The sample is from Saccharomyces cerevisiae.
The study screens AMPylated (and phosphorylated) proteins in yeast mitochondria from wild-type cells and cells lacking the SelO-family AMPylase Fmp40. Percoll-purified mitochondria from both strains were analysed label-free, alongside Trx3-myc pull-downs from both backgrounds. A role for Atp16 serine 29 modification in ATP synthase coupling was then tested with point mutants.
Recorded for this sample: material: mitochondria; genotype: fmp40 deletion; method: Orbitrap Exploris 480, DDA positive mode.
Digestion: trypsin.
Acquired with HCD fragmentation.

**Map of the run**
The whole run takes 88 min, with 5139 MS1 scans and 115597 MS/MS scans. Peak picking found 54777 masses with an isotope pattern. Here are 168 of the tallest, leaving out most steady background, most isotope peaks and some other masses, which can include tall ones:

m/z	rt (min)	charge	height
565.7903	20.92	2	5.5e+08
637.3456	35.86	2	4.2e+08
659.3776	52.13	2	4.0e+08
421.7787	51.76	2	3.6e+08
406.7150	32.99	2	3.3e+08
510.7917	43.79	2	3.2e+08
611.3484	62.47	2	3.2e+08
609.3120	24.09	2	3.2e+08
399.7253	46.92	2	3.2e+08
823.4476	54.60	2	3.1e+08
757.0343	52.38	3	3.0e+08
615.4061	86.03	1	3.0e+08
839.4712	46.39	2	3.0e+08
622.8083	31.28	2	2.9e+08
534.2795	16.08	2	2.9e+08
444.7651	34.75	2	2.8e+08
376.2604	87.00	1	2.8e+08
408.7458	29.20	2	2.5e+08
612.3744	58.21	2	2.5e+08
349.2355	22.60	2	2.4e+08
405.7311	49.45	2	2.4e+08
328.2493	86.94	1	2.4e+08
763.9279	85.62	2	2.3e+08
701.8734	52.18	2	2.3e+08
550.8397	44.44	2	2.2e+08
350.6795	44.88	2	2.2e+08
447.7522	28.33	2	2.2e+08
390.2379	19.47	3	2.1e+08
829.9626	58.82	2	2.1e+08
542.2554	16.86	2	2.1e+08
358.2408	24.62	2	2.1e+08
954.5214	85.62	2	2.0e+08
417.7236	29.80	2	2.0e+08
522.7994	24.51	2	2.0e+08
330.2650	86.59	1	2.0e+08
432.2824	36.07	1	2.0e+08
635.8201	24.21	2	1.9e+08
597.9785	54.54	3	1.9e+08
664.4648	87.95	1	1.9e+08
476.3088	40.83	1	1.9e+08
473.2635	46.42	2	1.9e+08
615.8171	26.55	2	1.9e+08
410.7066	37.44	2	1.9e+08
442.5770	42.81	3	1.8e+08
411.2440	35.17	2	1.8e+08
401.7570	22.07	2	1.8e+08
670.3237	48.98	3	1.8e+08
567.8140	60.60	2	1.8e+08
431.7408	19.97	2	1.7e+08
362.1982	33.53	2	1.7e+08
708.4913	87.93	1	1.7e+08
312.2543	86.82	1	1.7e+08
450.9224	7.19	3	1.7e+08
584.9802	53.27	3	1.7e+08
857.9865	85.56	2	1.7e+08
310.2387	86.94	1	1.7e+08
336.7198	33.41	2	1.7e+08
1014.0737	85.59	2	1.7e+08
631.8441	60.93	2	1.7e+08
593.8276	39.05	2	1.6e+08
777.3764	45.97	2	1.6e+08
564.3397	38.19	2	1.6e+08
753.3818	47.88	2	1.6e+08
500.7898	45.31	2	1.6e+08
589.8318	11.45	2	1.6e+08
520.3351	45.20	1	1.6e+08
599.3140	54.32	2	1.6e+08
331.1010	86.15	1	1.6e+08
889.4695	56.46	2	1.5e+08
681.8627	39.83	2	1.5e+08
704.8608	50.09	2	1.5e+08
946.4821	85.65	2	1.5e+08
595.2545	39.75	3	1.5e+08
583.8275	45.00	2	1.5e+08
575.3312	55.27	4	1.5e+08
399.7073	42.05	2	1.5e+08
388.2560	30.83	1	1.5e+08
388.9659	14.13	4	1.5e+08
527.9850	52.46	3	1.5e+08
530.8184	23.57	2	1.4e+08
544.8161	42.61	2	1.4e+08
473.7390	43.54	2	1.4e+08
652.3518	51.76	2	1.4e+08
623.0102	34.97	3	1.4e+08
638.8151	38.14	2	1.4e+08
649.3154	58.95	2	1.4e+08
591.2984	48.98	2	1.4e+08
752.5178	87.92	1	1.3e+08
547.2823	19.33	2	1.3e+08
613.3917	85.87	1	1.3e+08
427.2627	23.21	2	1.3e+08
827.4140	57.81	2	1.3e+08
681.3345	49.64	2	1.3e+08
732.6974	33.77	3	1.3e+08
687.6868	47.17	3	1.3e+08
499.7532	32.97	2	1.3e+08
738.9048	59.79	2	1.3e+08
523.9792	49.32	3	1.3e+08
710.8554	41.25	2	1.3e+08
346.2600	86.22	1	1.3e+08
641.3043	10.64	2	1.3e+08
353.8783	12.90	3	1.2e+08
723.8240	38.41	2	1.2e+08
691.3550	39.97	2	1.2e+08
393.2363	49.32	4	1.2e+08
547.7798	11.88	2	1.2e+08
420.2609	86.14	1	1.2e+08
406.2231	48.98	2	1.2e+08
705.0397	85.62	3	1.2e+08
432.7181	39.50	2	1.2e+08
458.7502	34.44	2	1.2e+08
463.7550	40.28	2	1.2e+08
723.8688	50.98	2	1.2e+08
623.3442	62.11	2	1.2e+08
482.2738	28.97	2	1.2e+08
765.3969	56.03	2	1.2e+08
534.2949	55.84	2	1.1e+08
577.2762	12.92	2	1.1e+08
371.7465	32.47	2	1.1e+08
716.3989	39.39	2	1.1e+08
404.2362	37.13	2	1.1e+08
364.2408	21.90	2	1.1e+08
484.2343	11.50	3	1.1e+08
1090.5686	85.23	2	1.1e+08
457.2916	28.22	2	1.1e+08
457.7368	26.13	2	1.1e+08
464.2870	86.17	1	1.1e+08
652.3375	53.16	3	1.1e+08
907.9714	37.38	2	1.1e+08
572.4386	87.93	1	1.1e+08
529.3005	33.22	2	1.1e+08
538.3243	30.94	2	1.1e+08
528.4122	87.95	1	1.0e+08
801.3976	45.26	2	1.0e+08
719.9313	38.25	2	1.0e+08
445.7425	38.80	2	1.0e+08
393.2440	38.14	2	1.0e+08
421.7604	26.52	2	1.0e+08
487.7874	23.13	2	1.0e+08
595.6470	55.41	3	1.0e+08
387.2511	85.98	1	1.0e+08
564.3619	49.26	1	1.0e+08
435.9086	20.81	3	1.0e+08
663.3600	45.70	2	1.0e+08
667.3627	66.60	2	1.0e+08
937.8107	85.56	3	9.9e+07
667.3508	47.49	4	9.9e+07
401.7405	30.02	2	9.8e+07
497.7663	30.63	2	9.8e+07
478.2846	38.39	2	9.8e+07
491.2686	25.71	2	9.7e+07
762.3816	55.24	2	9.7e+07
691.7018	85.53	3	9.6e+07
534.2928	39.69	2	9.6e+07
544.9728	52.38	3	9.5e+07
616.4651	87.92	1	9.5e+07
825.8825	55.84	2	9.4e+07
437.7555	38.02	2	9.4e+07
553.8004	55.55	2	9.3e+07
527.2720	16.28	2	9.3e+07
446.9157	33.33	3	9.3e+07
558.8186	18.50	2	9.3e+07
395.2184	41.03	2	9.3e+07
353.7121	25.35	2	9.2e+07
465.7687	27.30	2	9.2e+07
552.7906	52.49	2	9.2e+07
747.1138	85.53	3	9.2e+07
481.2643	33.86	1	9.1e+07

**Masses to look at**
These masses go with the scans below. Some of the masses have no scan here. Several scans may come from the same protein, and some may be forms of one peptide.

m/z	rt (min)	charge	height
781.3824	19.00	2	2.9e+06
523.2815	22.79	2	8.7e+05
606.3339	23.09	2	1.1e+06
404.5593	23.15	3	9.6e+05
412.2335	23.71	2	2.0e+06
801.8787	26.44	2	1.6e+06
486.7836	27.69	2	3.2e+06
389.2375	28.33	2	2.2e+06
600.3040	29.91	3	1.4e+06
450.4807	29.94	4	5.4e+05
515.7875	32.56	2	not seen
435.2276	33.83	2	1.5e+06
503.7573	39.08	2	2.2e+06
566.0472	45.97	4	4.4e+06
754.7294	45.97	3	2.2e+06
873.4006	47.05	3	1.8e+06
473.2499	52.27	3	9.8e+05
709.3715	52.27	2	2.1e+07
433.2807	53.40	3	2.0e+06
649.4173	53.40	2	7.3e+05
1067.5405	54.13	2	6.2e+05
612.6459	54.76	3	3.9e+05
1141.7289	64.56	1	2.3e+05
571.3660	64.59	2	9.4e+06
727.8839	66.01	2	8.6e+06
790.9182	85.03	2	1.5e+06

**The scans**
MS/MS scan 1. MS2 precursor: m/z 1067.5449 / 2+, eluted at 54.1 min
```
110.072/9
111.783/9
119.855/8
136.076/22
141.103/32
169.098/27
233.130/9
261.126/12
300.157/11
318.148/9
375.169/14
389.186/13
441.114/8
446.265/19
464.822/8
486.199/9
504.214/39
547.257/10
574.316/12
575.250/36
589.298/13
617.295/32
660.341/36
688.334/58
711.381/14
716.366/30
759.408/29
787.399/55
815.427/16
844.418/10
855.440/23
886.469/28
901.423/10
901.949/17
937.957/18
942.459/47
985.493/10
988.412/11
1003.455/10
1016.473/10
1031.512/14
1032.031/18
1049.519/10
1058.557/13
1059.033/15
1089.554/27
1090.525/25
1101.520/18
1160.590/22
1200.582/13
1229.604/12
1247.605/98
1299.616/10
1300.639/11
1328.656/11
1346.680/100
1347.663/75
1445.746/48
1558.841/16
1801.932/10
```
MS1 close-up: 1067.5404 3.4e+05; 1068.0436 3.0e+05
Interpretation: APYGGELVVSAFSGSHQDAIK via the M+1 peak 0.99
Protein: 2-isopropylmalate synthase 2, mitochondrial (LEU9, Q12166)
Fragment assignments:
- 110.072: immonium H
- 136.076: immonium Y
- 141.103: a(2)
- 169.098: b(2)
- 233.130: PY-CO internal
- 261.126: PY internal
- 300.157: GEL internal
- 318.148: PYG internal
- 375.169: PYGG internal
- 389.186: b(4)
- 446.265: y(4)
- 504.214: PYGGE internal
- 547.257: a(6)
- 574.316: y(5)
- 575.250: b(6)
- 617.295: PYGGEL internal
- 660.341: a(7)
- 688.334: b(7)
- 711.381: y(6)
- 759.408: a(8)
- 787.399: b(8)
- 844.418: b(17)++
- 855.440: y(8)
- 886.469: b(9)
- 942.459: y(9)
- 985.493: b(20)-NH3++
- 1031.512: y(20)++
- 1089.554: y(10)
- 1160.590: y(11)
- 1229.604: y(12)-H2O
- 1247.605: y(12)
- 1328.656: y(13)-H2O
- 1346.680: y(13)
- 1445.746: y(14)
- 1558.841: y(15)
- 1801.932: y(18)

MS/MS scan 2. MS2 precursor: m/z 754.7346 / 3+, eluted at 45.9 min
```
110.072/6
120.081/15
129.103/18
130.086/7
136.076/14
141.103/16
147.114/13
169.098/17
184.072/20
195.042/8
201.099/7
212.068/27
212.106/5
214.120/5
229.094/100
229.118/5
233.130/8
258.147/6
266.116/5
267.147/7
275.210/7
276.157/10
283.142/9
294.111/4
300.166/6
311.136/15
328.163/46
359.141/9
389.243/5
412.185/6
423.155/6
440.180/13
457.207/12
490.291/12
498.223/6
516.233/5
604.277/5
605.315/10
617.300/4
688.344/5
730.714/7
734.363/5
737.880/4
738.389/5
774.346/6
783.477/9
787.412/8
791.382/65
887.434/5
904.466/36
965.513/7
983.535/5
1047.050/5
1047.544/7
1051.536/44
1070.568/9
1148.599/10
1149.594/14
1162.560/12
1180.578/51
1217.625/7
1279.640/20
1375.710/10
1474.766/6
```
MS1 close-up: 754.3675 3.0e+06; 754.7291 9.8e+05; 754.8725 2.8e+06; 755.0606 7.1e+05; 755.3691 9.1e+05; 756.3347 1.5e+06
Interpretation: APYGGELVVSAFSGSHQDAIKK via the M+1 peak 0.90
Protein: 2-isopropylmalate synthase 2, mitochondrial (LEU9, Q12166)
Fragment assignments:
- 110.072: immonium H
- 120.081: immonium F
- 129.103: y(1)-H2O
- 130.086: y(1)-NH3
- 136.076: immonium Y
- 141.103: a(2)
- 147.114: y(1)
- 169.098: b(2)
- 275.210: y(2)
- 688.344: b(7)
- 730.714: y(21)+++
- 737.880: y(14)++
- 787.412: b(8)
- 965.513: y(19)++
- 983.535: y(9)
- 1047.050: y(20)++
- 1047.544: y(20)++ isotope
- 1070.568: y(10)
- 1217.625: y(11)
- 1375.710: y(13)
- 1474.766: y(14)

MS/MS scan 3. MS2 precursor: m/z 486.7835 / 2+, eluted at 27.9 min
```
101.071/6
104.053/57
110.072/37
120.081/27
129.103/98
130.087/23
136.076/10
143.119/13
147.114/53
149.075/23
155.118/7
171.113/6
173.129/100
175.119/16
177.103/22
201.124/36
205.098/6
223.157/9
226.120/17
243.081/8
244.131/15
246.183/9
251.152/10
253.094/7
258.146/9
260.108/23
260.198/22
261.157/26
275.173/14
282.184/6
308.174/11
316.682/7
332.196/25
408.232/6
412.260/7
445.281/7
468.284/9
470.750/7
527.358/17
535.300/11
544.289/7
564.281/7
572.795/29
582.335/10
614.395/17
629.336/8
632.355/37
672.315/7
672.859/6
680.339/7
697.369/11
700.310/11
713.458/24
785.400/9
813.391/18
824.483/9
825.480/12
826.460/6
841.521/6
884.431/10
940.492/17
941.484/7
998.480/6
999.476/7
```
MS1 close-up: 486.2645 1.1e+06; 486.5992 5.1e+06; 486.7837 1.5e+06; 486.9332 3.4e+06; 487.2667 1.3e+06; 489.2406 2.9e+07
Interpretation: MQVSPAIVK 0.99
Protein: Protein SCM4 (SCM4, P32564)
Fragment assignments:
- 101.071: immonium Q
- 104.053: immonium M
- 129.103: y(1)-H2O
- 130.087: y(1)-NH3
- 147.114: y(1)
- 243.081: b(2)-NH3
- 246.183: y(2)
- 260.108: b(2)
- 282.184: PAI internal
- 412.260: y(8)-H2O++
- 527.358: y(5)
- 614.395: y(6)
- 713.458: y(7)
- 824.483: y(8)-NH3
- 826.460: b(8)
- 841.521: y(8)
Probable co-eluting peptide: LSIGFDKDHIANK (3+, m/z 486.60): b(2) 201.124, y(2) 261.157, y(3) 332.196, y(4) 445.281, y(6) 697.369, y(8) 940.492

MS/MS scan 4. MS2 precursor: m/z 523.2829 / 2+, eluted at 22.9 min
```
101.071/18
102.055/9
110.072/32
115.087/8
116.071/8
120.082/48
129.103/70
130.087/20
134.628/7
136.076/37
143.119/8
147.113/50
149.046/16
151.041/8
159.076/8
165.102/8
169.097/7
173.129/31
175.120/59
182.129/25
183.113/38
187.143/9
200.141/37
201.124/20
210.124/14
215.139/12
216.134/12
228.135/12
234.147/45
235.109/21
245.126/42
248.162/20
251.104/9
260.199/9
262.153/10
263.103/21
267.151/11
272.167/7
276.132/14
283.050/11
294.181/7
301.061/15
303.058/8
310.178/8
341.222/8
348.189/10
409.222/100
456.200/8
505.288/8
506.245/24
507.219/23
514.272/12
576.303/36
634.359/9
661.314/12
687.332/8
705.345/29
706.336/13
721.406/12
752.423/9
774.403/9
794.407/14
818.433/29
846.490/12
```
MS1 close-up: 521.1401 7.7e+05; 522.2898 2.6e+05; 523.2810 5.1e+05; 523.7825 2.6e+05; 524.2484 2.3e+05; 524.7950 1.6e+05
Interpretation: QVLEN(deam)LNSK 0.75; QVLENLN(deam)SK 0.25
Positional isomers that this scan does not fully resolve.
Protein: Homoisocitrate dehydrogenase, mitochondrial (LYS12, P40495)
Fragment assignments, assuming the first:
- 101.071: a(1)
- 102.055: immonium E
- 129.103: y(1)-H2O
- 130.087: y(1)-NH3
- 147.113: y(1)
- 200.141: a(2)
- 210.124: b(2)-H2O
- 216.134: y(2)-H2O
- 228.135: b(2)
- 234.147: y(2)
- 341.222: b(3)
- 348.189: y(3)
- 514.272: p-H2O++
- 576.303: y(5)
- 687.332: y(6)-H2O
- 705.345: y(6)
- 794.407: b(7)-H2O
- 818.433: y(7)

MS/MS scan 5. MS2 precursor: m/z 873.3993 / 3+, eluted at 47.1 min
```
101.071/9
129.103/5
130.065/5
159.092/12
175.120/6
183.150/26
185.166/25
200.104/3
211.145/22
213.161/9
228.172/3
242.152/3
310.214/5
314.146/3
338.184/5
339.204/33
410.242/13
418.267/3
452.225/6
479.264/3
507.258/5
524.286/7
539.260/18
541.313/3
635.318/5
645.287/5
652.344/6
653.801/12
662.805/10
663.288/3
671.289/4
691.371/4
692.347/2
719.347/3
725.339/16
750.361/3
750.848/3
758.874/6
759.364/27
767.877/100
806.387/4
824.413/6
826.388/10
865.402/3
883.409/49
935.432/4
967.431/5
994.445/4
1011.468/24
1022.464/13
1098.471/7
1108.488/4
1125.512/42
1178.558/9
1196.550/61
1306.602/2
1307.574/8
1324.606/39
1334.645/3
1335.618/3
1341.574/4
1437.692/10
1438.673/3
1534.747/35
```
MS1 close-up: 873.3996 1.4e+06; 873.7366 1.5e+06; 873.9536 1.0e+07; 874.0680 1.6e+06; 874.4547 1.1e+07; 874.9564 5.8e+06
Interpretation: DINNHATSNMWGVGVSEDTGDASIK 0.90
Protein: 2-isopropylmalate synthase 2, mitochondrial (LEU9, Q12166)
Fragment assignments:
- 129.103: y(1)-H2O
- 159.092: immonium W
- 418.267: y(4)
- 671.289: b(12)++
- 691.371: y(7)
- 806.387: y(8)
- 826.388: y(16)++
- 883.409: y(17)++
- 935.432: y(9)
- 967.431: b(9)
- 1022.464: y(10)
- 1098.471: b(10)
- 1178.558: y(12)
- 1334.645: y(14)
- 1341.574: b(12)

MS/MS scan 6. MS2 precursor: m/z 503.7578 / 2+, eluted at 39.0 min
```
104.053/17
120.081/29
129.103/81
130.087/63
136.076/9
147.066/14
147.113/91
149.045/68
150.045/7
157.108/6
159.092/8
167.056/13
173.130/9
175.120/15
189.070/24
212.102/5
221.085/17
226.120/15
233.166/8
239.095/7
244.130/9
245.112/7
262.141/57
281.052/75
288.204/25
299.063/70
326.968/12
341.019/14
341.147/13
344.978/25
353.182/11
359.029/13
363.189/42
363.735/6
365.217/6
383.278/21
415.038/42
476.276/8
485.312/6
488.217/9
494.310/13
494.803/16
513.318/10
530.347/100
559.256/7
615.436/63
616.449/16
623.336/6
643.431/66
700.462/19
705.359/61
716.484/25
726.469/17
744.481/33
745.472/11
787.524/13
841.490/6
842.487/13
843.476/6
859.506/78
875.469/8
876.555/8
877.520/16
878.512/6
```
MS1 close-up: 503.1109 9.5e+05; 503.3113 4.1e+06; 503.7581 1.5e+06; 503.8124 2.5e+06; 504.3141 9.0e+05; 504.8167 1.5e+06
Interpretation: MGIPNEFAK 0.99
Protein: MIOREX complex component 9 (MRX9, Q07349)
Fragment assignments:
- 104.053: immonium M
- 120.081: immonium F
- 129.103: y(1)-H2O
- 130.087: y(1)-NH3
- 147.113: y(1)
- 189.070: b(2)
- 353.182: y(6)++
- 365.217: y(3)
- 705.359: y(6)
- 875.469: y(8)
Probable co-eluting peptide: RLLFITDK (2+, m/z 503.31): y(2) 262.141, y(3) 363.189, b(3) 383.278, y(4) 476.276, b(4) 530.347, b(5) 643.431, b(6) 744.481, b(7) 859.506

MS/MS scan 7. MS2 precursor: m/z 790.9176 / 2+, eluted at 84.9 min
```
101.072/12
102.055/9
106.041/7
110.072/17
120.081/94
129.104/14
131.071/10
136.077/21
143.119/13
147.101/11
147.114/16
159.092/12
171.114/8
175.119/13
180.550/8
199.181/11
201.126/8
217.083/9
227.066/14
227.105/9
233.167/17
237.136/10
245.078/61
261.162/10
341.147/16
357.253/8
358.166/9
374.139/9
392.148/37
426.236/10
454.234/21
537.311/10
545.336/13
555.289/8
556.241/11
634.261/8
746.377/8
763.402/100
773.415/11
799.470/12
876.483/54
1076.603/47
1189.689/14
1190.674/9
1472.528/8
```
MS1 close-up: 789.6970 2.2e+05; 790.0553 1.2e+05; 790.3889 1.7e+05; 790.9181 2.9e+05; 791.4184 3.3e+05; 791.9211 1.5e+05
Interpretation: EDFLSILPENLYK 0.99
Protein: Protein PET54 (PET54, P10834)
Fragment assignments:
- 102.055: a(1)
- 120.081: immonium F
- 129.104: y(1)-H2O
- 136.077: immonium Y
- 147.114: y(1)
- 201.126: LS internal
- 217.083: a(2)
- 227.066: b(2)-H2O
- 227.105: PE internal
- 233.167: FL-CO internal
- 245.078: b(2)
- 261.162: FL internal
- 341.147: PEN internal
- 374.139: b(3)-H2O
- 392.148: b(3)
- 454.234: LPEN internal
- 537.311: y(4)
- 746.377: y(6)-NH3
- 763.402: y(6)
- 876.483: y(7)
- 1076.603: y(9)
- 1189.689: y(10)

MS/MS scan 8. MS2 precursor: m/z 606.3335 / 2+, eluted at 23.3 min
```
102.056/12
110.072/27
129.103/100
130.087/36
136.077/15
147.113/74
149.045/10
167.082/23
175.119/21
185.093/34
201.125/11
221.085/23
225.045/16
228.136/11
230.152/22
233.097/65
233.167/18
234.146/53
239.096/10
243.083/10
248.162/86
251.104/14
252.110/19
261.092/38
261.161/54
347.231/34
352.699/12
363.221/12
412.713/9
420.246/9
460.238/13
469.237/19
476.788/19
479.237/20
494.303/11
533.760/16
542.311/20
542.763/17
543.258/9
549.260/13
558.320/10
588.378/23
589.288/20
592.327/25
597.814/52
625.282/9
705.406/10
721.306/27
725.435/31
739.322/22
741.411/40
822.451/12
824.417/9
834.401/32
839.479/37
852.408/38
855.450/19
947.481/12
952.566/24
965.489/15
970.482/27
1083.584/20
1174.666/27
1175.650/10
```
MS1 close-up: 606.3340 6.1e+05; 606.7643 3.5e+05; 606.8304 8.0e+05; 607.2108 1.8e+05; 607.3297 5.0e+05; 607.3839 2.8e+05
Interpretation: KLDNPAIGPMR 0.90
Protein: Heme A synthase COX15 (COX15, P40086)
Fragment assignments:
- 175.119: y(1)
- 460.238: y(4)
- 597.814: p-NH3++
- 741.411: y(7)
- 855.450: y(8)
- 970.482: y(9)

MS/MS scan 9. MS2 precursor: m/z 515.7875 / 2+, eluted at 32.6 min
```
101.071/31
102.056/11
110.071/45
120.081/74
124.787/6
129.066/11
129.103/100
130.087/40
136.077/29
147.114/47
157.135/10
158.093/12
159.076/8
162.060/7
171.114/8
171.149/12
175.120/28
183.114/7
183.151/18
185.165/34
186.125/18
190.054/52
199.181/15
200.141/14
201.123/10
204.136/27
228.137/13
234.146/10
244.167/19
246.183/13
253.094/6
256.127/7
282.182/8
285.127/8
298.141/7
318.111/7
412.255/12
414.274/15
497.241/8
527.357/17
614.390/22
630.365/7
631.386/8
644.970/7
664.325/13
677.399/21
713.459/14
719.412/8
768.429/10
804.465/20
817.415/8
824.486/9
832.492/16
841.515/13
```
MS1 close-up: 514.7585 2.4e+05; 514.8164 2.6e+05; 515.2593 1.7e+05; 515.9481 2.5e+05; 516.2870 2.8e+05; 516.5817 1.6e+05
Relative to scan 3, the neutral mass is about 58.01 Da heavier. Recurring here: scan 3's y(1), y(2), y(5), y(6), y(7) and y(8). Shifted by that mass: that scan's b(2) to 318.111.
Interpretation: (ac)-M(ox)QVSPAIVK 0.99
Protein: Protein SCM4 (SCM4, P32564)
Fragment assignments:
- 101.071: immonium Q
- 129.103: y(1)-H2O
- 130.087: y(1)-NH3
- 147.114: y(1)
- 162.060: a(1)
- 190.054: b(1)
- 246.183: y(2)
- 282.182: PAI internal
- 318.111: b(2)
- 412.255: y(8)-H2O++
- 527.357: y(5)
- 614.390: y(6)
- 713.459: y(7)
- 824.486: y(8)-NH3
- 841.515: y(8)

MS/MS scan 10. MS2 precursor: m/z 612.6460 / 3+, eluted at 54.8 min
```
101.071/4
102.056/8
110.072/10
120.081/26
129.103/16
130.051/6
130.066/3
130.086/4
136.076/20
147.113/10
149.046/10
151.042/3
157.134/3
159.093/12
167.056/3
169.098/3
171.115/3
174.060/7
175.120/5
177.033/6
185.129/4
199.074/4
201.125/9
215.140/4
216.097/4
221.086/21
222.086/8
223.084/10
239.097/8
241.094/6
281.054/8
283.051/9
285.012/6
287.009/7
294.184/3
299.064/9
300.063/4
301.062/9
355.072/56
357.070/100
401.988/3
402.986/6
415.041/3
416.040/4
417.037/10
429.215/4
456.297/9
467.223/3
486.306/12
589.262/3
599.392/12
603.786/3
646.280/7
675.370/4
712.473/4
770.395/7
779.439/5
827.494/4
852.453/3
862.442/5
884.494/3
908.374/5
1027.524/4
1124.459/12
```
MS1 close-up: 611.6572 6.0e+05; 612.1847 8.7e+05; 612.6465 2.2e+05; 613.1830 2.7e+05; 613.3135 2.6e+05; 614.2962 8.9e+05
Interpretation: RDSTEGFDTDIITLPR 0.99
Protein: Fructose-1,6-bisphosphatase (FBP1, P09201)
Fragment assignments:
- 102.056: immonium E
- 120.081: immonium F
- 175.120: y(1)
- 486.306: y(4)
- 589.262: b(5)
- 599.392: y(5)
- 646.280: b(6)
- 712.473: y(6)
- 827.494: y(7)
- 908.374: b(8)
- 1124.459: b(10)

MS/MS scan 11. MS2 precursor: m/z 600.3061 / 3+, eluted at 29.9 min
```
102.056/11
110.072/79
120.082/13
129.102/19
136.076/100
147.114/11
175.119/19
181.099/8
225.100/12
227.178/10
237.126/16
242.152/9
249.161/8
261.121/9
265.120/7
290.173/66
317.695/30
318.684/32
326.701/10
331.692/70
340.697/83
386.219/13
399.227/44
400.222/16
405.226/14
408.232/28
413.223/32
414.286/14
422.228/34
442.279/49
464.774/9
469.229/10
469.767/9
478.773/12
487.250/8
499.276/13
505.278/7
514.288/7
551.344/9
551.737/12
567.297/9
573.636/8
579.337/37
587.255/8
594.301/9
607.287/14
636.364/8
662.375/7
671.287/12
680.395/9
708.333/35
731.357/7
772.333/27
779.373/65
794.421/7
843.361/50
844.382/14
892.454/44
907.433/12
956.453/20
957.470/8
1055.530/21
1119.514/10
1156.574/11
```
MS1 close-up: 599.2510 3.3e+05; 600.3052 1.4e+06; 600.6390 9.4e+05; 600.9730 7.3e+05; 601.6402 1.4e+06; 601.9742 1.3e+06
Interpretation: RATIHTYLATSDM(ox)FR 0.99
Protein: 2-isopropylmalate synthase 2, mitochondrial (LEU9, Q12166)
Fragment assignments:
- 110.072: immonium H
- 120.082: immonium F
- 136.076: immonium Y
- 175.119: y(1)
- 237.126: TY-CO internal
- 265.120: TY internal
- 290.173: b(5)++
- 331.692: b(6)-H2O++
- 340.697: b(6)++
- 405.226: y(3)-CH4SO
- 413.223: b(7)-H2O++
- 414.286: a(4)
- 422.228: b(7)++
- 442.279: b(4)
- 469.229: y(3)
- 469.767: b(8)-H2O++
- 478.773: b(8)++
- 505.278: b(9)-H2O++
- 514.288: b(9)++
- 551.344: a(5)
- 579.337: b(5)
- 594.301: p-H2O+++
- 607.287: y(5)-CH4SO
- 662.375: b(6)-H2O
- 671.287: y(5)
- 680.395: b(6)
- 708.333: y(6)-CH4SO
- 772.333: y(6)
- 779.373: y(7)-CH4SO
- 843.361: y(7)
- 892.454: y(8)-CH4SO
- 956.453: y(8)
- 1119.514: y(9)
- 1156.574: y(10)-CH4SO

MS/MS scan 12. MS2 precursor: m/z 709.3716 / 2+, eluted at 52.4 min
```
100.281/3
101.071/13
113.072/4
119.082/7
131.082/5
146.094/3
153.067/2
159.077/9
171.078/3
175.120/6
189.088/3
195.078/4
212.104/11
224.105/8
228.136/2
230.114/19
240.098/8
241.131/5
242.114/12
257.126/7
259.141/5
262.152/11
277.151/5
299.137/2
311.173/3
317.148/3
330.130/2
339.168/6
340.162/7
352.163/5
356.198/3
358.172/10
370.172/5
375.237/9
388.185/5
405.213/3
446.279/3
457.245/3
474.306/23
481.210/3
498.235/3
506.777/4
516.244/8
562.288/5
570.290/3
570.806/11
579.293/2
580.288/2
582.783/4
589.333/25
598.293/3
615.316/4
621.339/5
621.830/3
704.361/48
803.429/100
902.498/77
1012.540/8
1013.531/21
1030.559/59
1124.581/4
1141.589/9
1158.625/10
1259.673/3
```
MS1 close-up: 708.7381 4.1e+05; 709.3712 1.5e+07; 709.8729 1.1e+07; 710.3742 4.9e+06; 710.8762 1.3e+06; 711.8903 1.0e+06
Interpretation: ASTQQVVDDVLSR 0.99
Protein: Homoisocitrate dehydrogenase, mitochondrial (LYS12, P40495)
Fragment assignments:
- 101.071: immonium Q
- 131.082: a(2)
- 159.077: b(2)
- 171.078: ST-H2O internal
- 175.120: y(1)
- 189.088: ST internal
- 212.104: TQ-H2O internal
- 228.136: QV internal
- 230.114: TQ internal
- 242.114: b(3)-H2O
- 257.126: QQ internal
- 262.152: y(2)
- 299.137: STQ-H2O internal
- 317.148: STQ internal
- 330.130: VDD internal
- 340.162: TQQ-H2O internal
- 358.172: TQQ internal
- 370.172: b(4)-H2O
- 375.237: y(3)
- 388.185: b(4)
- 457.245: TQQV internal
- 474.306: y(4)
- 498.235: b(5)-H2O
- 506.777: y(9)-H2O++
- 516.244: b(5)
- 570.806: y(10)-H2O++
- 589.333: y(5)
- 615.316: b(6)
- 704.361: y(6)
- 803.429: y(7)
- 902.498: y(8)
- 1012.540: y(9)-H2O
- 1013.531: y(9)-NH3
- 1030.559: y(9)
- 1141.589: y(10)-NH3
- 1158.625: y(10)
- 1259.673: y(11)

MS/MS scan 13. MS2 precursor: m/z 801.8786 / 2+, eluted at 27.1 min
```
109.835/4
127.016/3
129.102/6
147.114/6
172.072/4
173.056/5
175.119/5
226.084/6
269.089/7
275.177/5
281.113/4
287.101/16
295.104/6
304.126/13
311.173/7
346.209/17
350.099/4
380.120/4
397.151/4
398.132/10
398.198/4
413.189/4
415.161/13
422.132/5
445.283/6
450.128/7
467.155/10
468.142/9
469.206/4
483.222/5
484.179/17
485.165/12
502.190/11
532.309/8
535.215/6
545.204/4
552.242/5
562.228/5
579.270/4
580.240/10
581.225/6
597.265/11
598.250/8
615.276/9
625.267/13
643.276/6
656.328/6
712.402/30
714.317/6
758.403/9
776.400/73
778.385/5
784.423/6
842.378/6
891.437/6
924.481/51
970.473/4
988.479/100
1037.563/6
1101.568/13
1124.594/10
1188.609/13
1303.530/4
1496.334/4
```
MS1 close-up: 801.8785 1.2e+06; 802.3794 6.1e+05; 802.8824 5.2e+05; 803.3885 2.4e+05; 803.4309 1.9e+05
Interpretation: DGNQSLPDPM(ox)SVAQK 0.99
Protein: 2-isopropylmalate synthase 2, mitochondrial (LEU9, Q12166)
Fragment assignments:
- 129.102: y(1)-H2O
- 147.114: y(1)
- 172.072: GN internal
- 173.056: b(2)
- 269.089: b(3)-H2O
- 275.177: y(2)
- 287.101: b(3)
- 346.209: y(3)
- 397.151: b(4)-H2O
- 398.132: b(4)-NH3
- 415.161: b(4)
- 445.283: y(4)
- 484.179: b(5)-H2O
- 485.165: b(5)-NH3
- 502.190: b(5)
- 532.309: y(5)
- 597.265: b(6)-H2O
- 598.250: b(6)-NH3
- 615.276: b(6)
- 643.276: PDPM(ox)SV internal
- 712.402: y(7)-CH4SO
- 758.403: y(7)-H2O
- 776.400: y(7)
- 891.437: y(8)
- 924.481: y(9)-CH4SO
- 970.473: y(9)-H2O
- 988.479: y(9)
- 1037.563: y(10)-CH4SO
- 1101.568: y(10)
- 1188.609: y(11)

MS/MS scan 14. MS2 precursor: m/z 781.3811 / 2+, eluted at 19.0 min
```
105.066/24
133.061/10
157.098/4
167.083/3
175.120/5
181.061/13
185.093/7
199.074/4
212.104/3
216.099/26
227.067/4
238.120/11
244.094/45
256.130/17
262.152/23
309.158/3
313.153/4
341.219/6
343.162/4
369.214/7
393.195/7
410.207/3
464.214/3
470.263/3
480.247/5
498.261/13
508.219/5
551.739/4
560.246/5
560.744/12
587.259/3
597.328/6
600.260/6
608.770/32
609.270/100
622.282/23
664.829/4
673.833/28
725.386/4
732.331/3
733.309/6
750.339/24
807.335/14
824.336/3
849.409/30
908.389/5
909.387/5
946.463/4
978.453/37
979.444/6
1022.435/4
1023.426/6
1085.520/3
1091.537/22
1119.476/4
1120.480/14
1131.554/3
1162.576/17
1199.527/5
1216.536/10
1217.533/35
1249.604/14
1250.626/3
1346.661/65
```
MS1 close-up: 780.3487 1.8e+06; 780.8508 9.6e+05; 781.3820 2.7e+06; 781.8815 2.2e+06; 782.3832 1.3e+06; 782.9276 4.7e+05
Interpretation: no confident match

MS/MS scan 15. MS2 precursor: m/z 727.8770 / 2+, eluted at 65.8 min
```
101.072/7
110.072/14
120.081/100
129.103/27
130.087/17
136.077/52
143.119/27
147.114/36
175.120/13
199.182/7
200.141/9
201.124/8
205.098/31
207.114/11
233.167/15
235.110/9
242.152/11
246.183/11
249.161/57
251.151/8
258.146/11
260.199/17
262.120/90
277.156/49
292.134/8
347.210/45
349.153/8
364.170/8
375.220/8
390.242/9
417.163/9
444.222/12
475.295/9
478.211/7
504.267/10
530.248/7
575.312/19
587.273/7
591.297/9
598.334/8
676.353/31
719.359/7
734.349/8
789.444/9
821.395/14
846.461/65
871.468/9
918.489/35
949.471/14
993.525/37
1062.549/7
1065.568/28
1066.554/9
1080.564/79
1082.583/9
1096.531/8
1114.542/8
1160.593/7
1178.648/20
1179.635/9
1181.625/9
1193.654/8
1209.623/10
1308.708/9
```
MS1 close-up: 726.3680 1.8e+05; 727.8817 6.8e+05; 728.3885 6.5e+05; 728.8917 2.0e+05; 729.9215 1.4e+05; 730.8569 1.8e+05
Interpretation: FGGISFGLTAEDIK 0.90
Protein: Large ribosomal subunit protein uL5m (MRPL7, P36519)
Fragment assignments:
- 120.081: immonium F
- 129.103: y(1)-H2O
- 130.087: y(1)-NH3
- 147.114: y(1)
- 201.124: IS internal
- 205.098: b(2)
- 207.114: SF-CO internal
- 235.110: SF internal
- 258.146: GIS internal
- 260.199: y(2)
- 262.120: b(3)
- 292.134: SFG internal
- 375.220: y(3)
- 417.163: TAED internal
- 444.222: b(5)-H2O
- 504.267: y(4)
- 575.312: y(5)
- 591.297: b(6)-H2O
- 676.353: y(6)
- 719.359: p-NH3++
- 789.444: y(7)
- 846.461: y(8)
- 993.525: y(9)
- 1062.549: y(10)-H2O
- 1080.564: y(10)
- 1193.654: y(11)

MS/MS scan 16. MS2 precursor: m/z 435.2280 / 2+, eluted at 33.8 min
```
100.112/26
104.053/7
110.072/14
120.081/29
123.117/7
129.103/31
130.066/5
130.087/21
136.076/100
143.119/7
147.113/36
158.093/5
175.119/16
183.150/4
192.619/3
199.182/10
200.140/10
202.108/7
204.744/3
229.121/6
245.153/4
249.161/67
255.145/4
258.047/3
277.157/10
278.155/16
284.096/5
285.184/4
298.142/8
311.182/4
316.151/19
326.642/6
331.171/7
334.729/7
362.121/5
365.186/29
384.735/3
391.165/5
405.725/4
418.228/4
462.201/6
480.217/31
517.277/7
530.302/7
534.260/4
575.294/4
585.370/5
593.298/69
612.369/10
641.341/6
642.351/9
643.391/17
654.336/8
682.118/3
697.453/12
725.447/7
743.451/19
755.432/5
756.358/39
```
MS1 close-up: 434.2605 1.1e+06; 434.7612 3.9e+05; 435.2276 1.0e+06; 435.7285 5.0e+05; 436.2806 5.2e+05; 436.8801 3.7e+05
Interpretation: LYLDSMK 0.99
Protein: MIOREX complex component 9 (MRX9, Q07349)
Fragment assignments:
- 104.053: immonium M
- 129.103: y(1)-H2O
- 130.087: y(1)-NH3
- 136.076: immonium Y
- 147.113: y(1)
- 229.121: LD internal
- 249.161: a(2)
- 277.157: b(2)
- 278.155: y(2)
- 298.142: LDS-H2O internal
- 316.151: LDS internal
- 365.186: y(3)
- 462.201: y(4)-H2O
- 480.217: y(4)
- 575.294: y(5)-H2O
- 593.298: y(5)
- 756.358: y(6)

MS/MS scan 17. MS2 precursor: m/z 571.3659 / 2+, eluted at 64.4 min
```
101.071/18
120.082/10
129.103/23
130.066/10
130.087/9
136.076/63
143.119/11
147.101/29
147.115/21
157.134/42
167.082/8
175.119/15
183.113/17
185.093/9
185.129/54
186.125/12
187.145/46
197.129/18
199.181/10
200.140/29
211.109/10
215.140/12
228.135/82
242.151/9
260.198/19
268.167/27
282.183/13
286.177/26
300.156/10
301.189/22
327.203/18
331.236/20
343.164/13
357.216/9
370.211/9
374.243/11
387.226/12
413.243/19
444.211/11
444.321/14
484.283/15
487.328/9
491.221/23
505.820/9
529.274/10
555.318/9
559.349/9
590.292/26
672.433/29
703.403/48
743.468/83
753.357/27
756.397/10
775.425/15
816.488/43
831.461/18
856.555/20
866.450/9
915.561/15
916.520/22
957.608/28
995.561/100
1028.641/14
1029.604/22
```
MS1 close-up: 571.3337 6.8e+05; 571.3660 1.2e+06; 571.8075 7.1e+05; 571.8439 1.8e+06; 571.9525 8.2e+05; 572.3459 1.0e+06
Interpretation: IATIALDIALK 0.99
Protein: Homoisocitrate dehydrogenase, mitochondrial (LYS12, P40495)
Fragment assignments:
- 129.103: y(1)-H2O
- 130.087: y(1)-NH3
- 147.115: y(1)
- 157.134: a(2)
- 185.129: b(2)
- 260.198: y(2)
- 268.167: b(3)-H2O
- 286.177: b(3)
- 300.156: ALD internal
- 331.236: y(3)
- 357.216: ATIA internal
- 413.243: IALD internal
- 444.321: y(4)
- 505.820: y(10)-H2O++
- 559.349: y(5)
- 672.433: y(6)
- 743.468: y(7)
- 856.555: y(8)
- 957.608: y(9)
- 1028.641: y(10)
Probable co-eluting peptide: QIQWYQLYVNSDR (3+, m/z 571.62): y(1) 175.119, b(2) 242.151, b(3) 370.211, y(4) 491.221, y(5) 590.292, y(6) 753.357

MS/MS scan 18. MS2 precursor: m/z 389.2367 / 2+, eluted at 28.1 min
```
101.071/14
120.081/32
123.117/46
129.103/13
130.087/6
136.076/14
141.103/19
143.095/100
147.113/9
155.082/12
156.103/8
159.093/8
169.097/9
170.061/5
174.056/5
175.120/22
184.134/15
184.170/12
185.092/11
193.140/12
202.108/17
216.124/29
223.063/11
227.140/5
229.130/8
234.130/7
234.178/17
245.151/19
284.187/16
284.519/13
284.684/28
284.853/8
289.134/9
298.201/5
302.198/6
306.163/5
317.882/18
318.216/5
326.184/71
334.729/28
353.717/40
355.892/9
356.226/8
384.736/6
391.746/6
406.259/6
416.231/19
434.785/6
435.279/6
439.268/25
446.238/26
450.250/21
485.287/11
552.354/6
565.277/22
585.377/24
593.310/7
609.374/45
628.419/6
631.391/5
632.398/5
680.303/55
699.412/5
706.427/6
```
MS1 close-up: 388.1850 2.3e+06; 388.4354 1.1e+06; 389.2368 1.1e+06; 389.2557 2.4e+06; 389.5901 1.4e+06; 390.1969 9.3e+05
Interpretation: no reliable match

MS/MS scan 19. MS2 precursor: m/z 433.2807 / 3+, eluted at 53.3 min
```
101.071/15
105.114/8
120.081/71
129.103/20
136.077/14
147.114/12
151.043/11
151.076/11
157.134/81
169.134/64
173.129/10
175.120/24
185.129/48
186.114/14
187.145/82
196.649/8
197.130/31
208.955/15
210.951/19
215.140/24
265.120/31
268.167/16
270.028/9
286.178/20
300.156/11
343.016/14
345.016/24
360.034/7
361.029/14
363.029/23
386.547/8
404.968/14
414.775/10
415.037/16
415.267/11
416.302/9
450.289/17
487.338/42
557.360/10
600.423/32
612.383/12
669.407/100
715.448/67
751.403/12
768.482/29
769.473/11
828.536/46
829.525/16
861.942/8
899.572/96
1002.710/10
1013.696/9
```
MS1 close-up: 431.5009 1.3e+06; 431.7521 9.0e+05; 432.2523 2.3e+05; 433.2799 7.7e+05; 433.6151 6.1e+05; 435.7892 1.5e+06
Compared with scan 17, the neutral mass is about 156.10 Da heavier. The peaks in common include scan 17's b(2) and b(3). Shifted by that mass: that scan's y(2) to 416.302 (y(3) here), y(3) to 487.338 (y(4) here), y(4) to 600.423 (y(5) here), y(5) to 715.448 (y(6) here), y(6) to 828.536 (y(7) here).
Interpretation: IATIALDIALKR 0.99
Protein: Homoisocitrate dehydrogenase, mitochondrial (LYS12, P40495)
Fragment assignments:
- 157.134: a(2)
- 175.120: y(1)
- 185.129: b(2)
- 268.167: b(3)-H2O
- 286.178: b(3)
- 300.156: ALD internal
- 414.775: y(7)++
- 416.302: y(3)
- 450.289: y(8)++
- 487.338: y(4)
- 557.360: y(10)++
- 600.423: y(5)
- 715.448: y(6)
- 828.536: y(7)
- 899.572: y(8)

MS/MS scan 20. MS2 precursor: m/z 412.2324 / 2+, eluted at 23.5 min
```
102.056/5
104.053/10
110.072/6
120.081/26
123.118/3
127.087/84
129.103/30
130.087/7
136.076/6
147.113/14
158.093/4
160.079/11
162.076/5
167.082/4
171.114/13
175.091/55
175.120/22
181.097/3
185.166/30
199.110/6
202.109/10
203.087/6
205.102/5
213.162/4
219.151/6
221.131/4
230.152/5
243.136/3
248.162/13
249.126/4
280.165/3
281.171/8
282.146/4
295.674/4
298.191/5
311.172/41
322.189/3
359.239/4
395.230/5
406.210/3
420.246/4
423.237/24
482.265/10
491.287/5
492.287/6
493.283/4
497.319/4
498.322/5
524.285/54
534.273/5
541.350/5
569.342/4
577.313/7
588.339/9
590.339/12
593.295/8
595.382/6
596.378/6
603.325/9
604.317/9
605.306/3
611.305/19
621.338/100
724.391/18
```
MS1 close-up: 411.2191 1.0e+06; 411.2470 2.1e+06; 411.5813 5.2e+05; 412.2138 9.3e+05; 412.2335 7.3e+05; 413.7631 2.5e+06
Interpretation: VLESFTK 0.99
Protein: MIOREX complex component 9 (MRX9, Q07349)
Fragment assignments:
- 102.056: immonium E
- 120.081: immonium F
- 129.103: y(1)-H2O
- 130.087: y(1)-NH3
- 147.113: y(1)
- 185.166: a(2)
- 213.162: b(2)
- 230.152: y(2)-H2O
- 248.162: y(2)
- 395.230: y(3)
- 482.265: y(4)
- 593.295: y(5)-H2O
- 611.305: y(5)
- 724.391: y(6)

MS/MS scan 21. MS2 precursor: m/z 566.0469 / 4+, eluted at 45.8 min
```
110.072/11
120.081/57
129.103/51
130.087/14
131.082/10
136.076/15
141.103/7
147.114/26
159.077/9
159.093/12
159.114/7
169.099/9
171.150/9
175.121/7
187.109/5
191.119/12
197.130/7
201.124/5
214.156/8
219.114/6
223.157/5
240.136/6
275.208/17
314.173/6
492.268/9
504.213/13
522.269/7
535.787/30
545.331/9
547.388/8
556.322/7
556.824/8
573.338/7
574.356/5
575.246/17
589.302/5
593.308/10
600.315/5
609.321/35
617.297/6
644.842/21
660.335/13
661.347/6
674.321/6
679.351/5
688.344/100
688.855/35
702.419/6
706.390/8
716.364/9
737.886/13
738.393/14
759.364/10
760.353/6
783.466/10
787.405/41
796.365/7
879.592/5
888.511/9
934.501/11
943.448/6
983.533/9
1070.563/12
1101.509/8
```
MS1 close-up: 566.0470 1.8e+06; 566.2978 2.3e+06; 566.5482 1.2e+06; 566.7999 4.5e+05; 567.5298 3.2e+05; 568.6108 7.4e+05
Interpretation: APYGGELVVSAFSGSHQDAIKK 0.98
Protein: 2-isopropylmalate synthase 2, mitochondrial (LEU9, Q12166)
Fragment assignments:
- 110.072: immonium H
- 120.081: immonium F
- 129.103: y(1)-H2O
- 130.087: y(1)-NH3
- 131.082: SA-CO internal
- 136.076: immonium Y
- 141.103: a(2)
- 147.114: y(1)
- 159.077: SA internal
- 159.114: VS-CO internal
- 169.099: b(2)
- 187.109: VS internal
- 191.119: AF-CO internal
- 219.114: AF internal
- 275.208: y(2)
- 492.268: y(9)++
- 504.213: PYGGE internal
- 535.787: y(10)++
- 574.356: y(5)
- 575.246: b(6)
- 600.315: y(11)-H2O++
- 609.321: y(11)++
- 617.297: PYGGEL internal
- 644.842: y(12)++
- 679.351: y(13)-H2O++
- 688.344: y(13)++
- 702.419: y(6)
- 737.886: y(14)++
- 738.393: y(14)++ isotope
- 787.405: b(8)
- 983.533: y(9)
- 1070.563: y(10)

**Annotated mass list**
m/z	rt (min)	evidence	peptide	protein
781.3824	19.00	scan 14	unknown	-
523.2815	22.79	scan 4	QVLEN(deam)LNSK (site uncertain)	LYS12
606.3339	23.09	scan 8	KLDNPAIGPMR	COX15
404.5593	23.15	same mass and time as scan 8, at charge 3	KLDNPAIGPMR	COX15
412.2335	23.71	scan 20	VLESFTK	MRX9
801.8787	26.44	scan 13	DGNQSLPDPM(ox)SVAQK	LEU9
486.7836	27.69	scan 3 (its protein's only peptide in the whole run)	MQVSPAIVK	SCM4 (rests on one peptide)
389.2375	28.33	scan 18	unknown	-
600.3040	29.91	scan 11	RATIHTYLATSDM(ox)FR	LEU9
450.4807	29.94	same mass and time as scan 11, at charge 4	RATIHTYLATSDM(ox)FR	LEU9
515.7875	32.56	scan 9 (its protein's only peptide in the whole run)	(ac)-M(ox)QVSPAIVK	SCM4 (rests on one peptide)
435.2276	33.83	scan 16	LYLDSMK	MRX9
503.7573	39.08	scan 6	MGIPNEFAK	MRX9
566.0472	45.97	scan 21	APYGGELVVSAFSGSHQDAIKK	LEU9
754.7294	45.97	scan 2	APYGGELVVSAFSGSHQDAIKK via the M+1 peak	LEU9
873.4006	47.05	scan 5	DINNHATSNMWGVGVSEDTGDASIK	LEU9
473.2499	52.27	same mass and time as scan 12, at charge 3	ASTQQVVDDVLSR	LYS12
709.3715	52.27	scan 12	ASTQQVVDDVLSR	LYS12
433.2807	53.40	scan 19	IATIALDIALKR	LYS12
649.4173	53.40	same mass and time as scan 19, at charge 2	IATIALDIALKR	LYS12
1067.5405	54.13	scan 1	APYGGELVVSAFSGSHQDAIK via the M+1 peak	LEU9
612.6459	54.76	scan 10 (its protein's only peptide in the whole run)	RDSTEGFDTDIITLPR	FBP1 (rests on one peptide)
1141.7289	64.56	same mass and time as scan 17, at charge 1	IATIALDIALK	LYS12
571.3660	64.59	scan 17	IATIALDIALK	LYS12
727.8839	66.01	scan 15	FGGISFGLTAEDIK	MRPL7
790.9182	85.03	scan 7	EDFLSILPENLYK	PET54

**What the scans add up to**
- Scans 1, 2, 5, 11, 13 and 21: 5 peptides of 2-isopropylmalate synthase 2, mitochondrial (LEU9, Q12166). These scans cover residues 69-83, 149-163, 353-374 and 561-585 of its 604 residues.
- Scans 4, 12, 17 and 19: 4 peptides of Homoisocitrate dehydrogenase, mitochondrial (LYS12, P40495). These scans cover residues 44-52, 181-192 and 358-370 of its 371 residues.
- Scans 6, 16 and 20: 3 peptides of MIOREX complex component 9 (MRX9, Q07349). These scans cover residues 219-227, 251-257 and 307-313 of its 420 residues.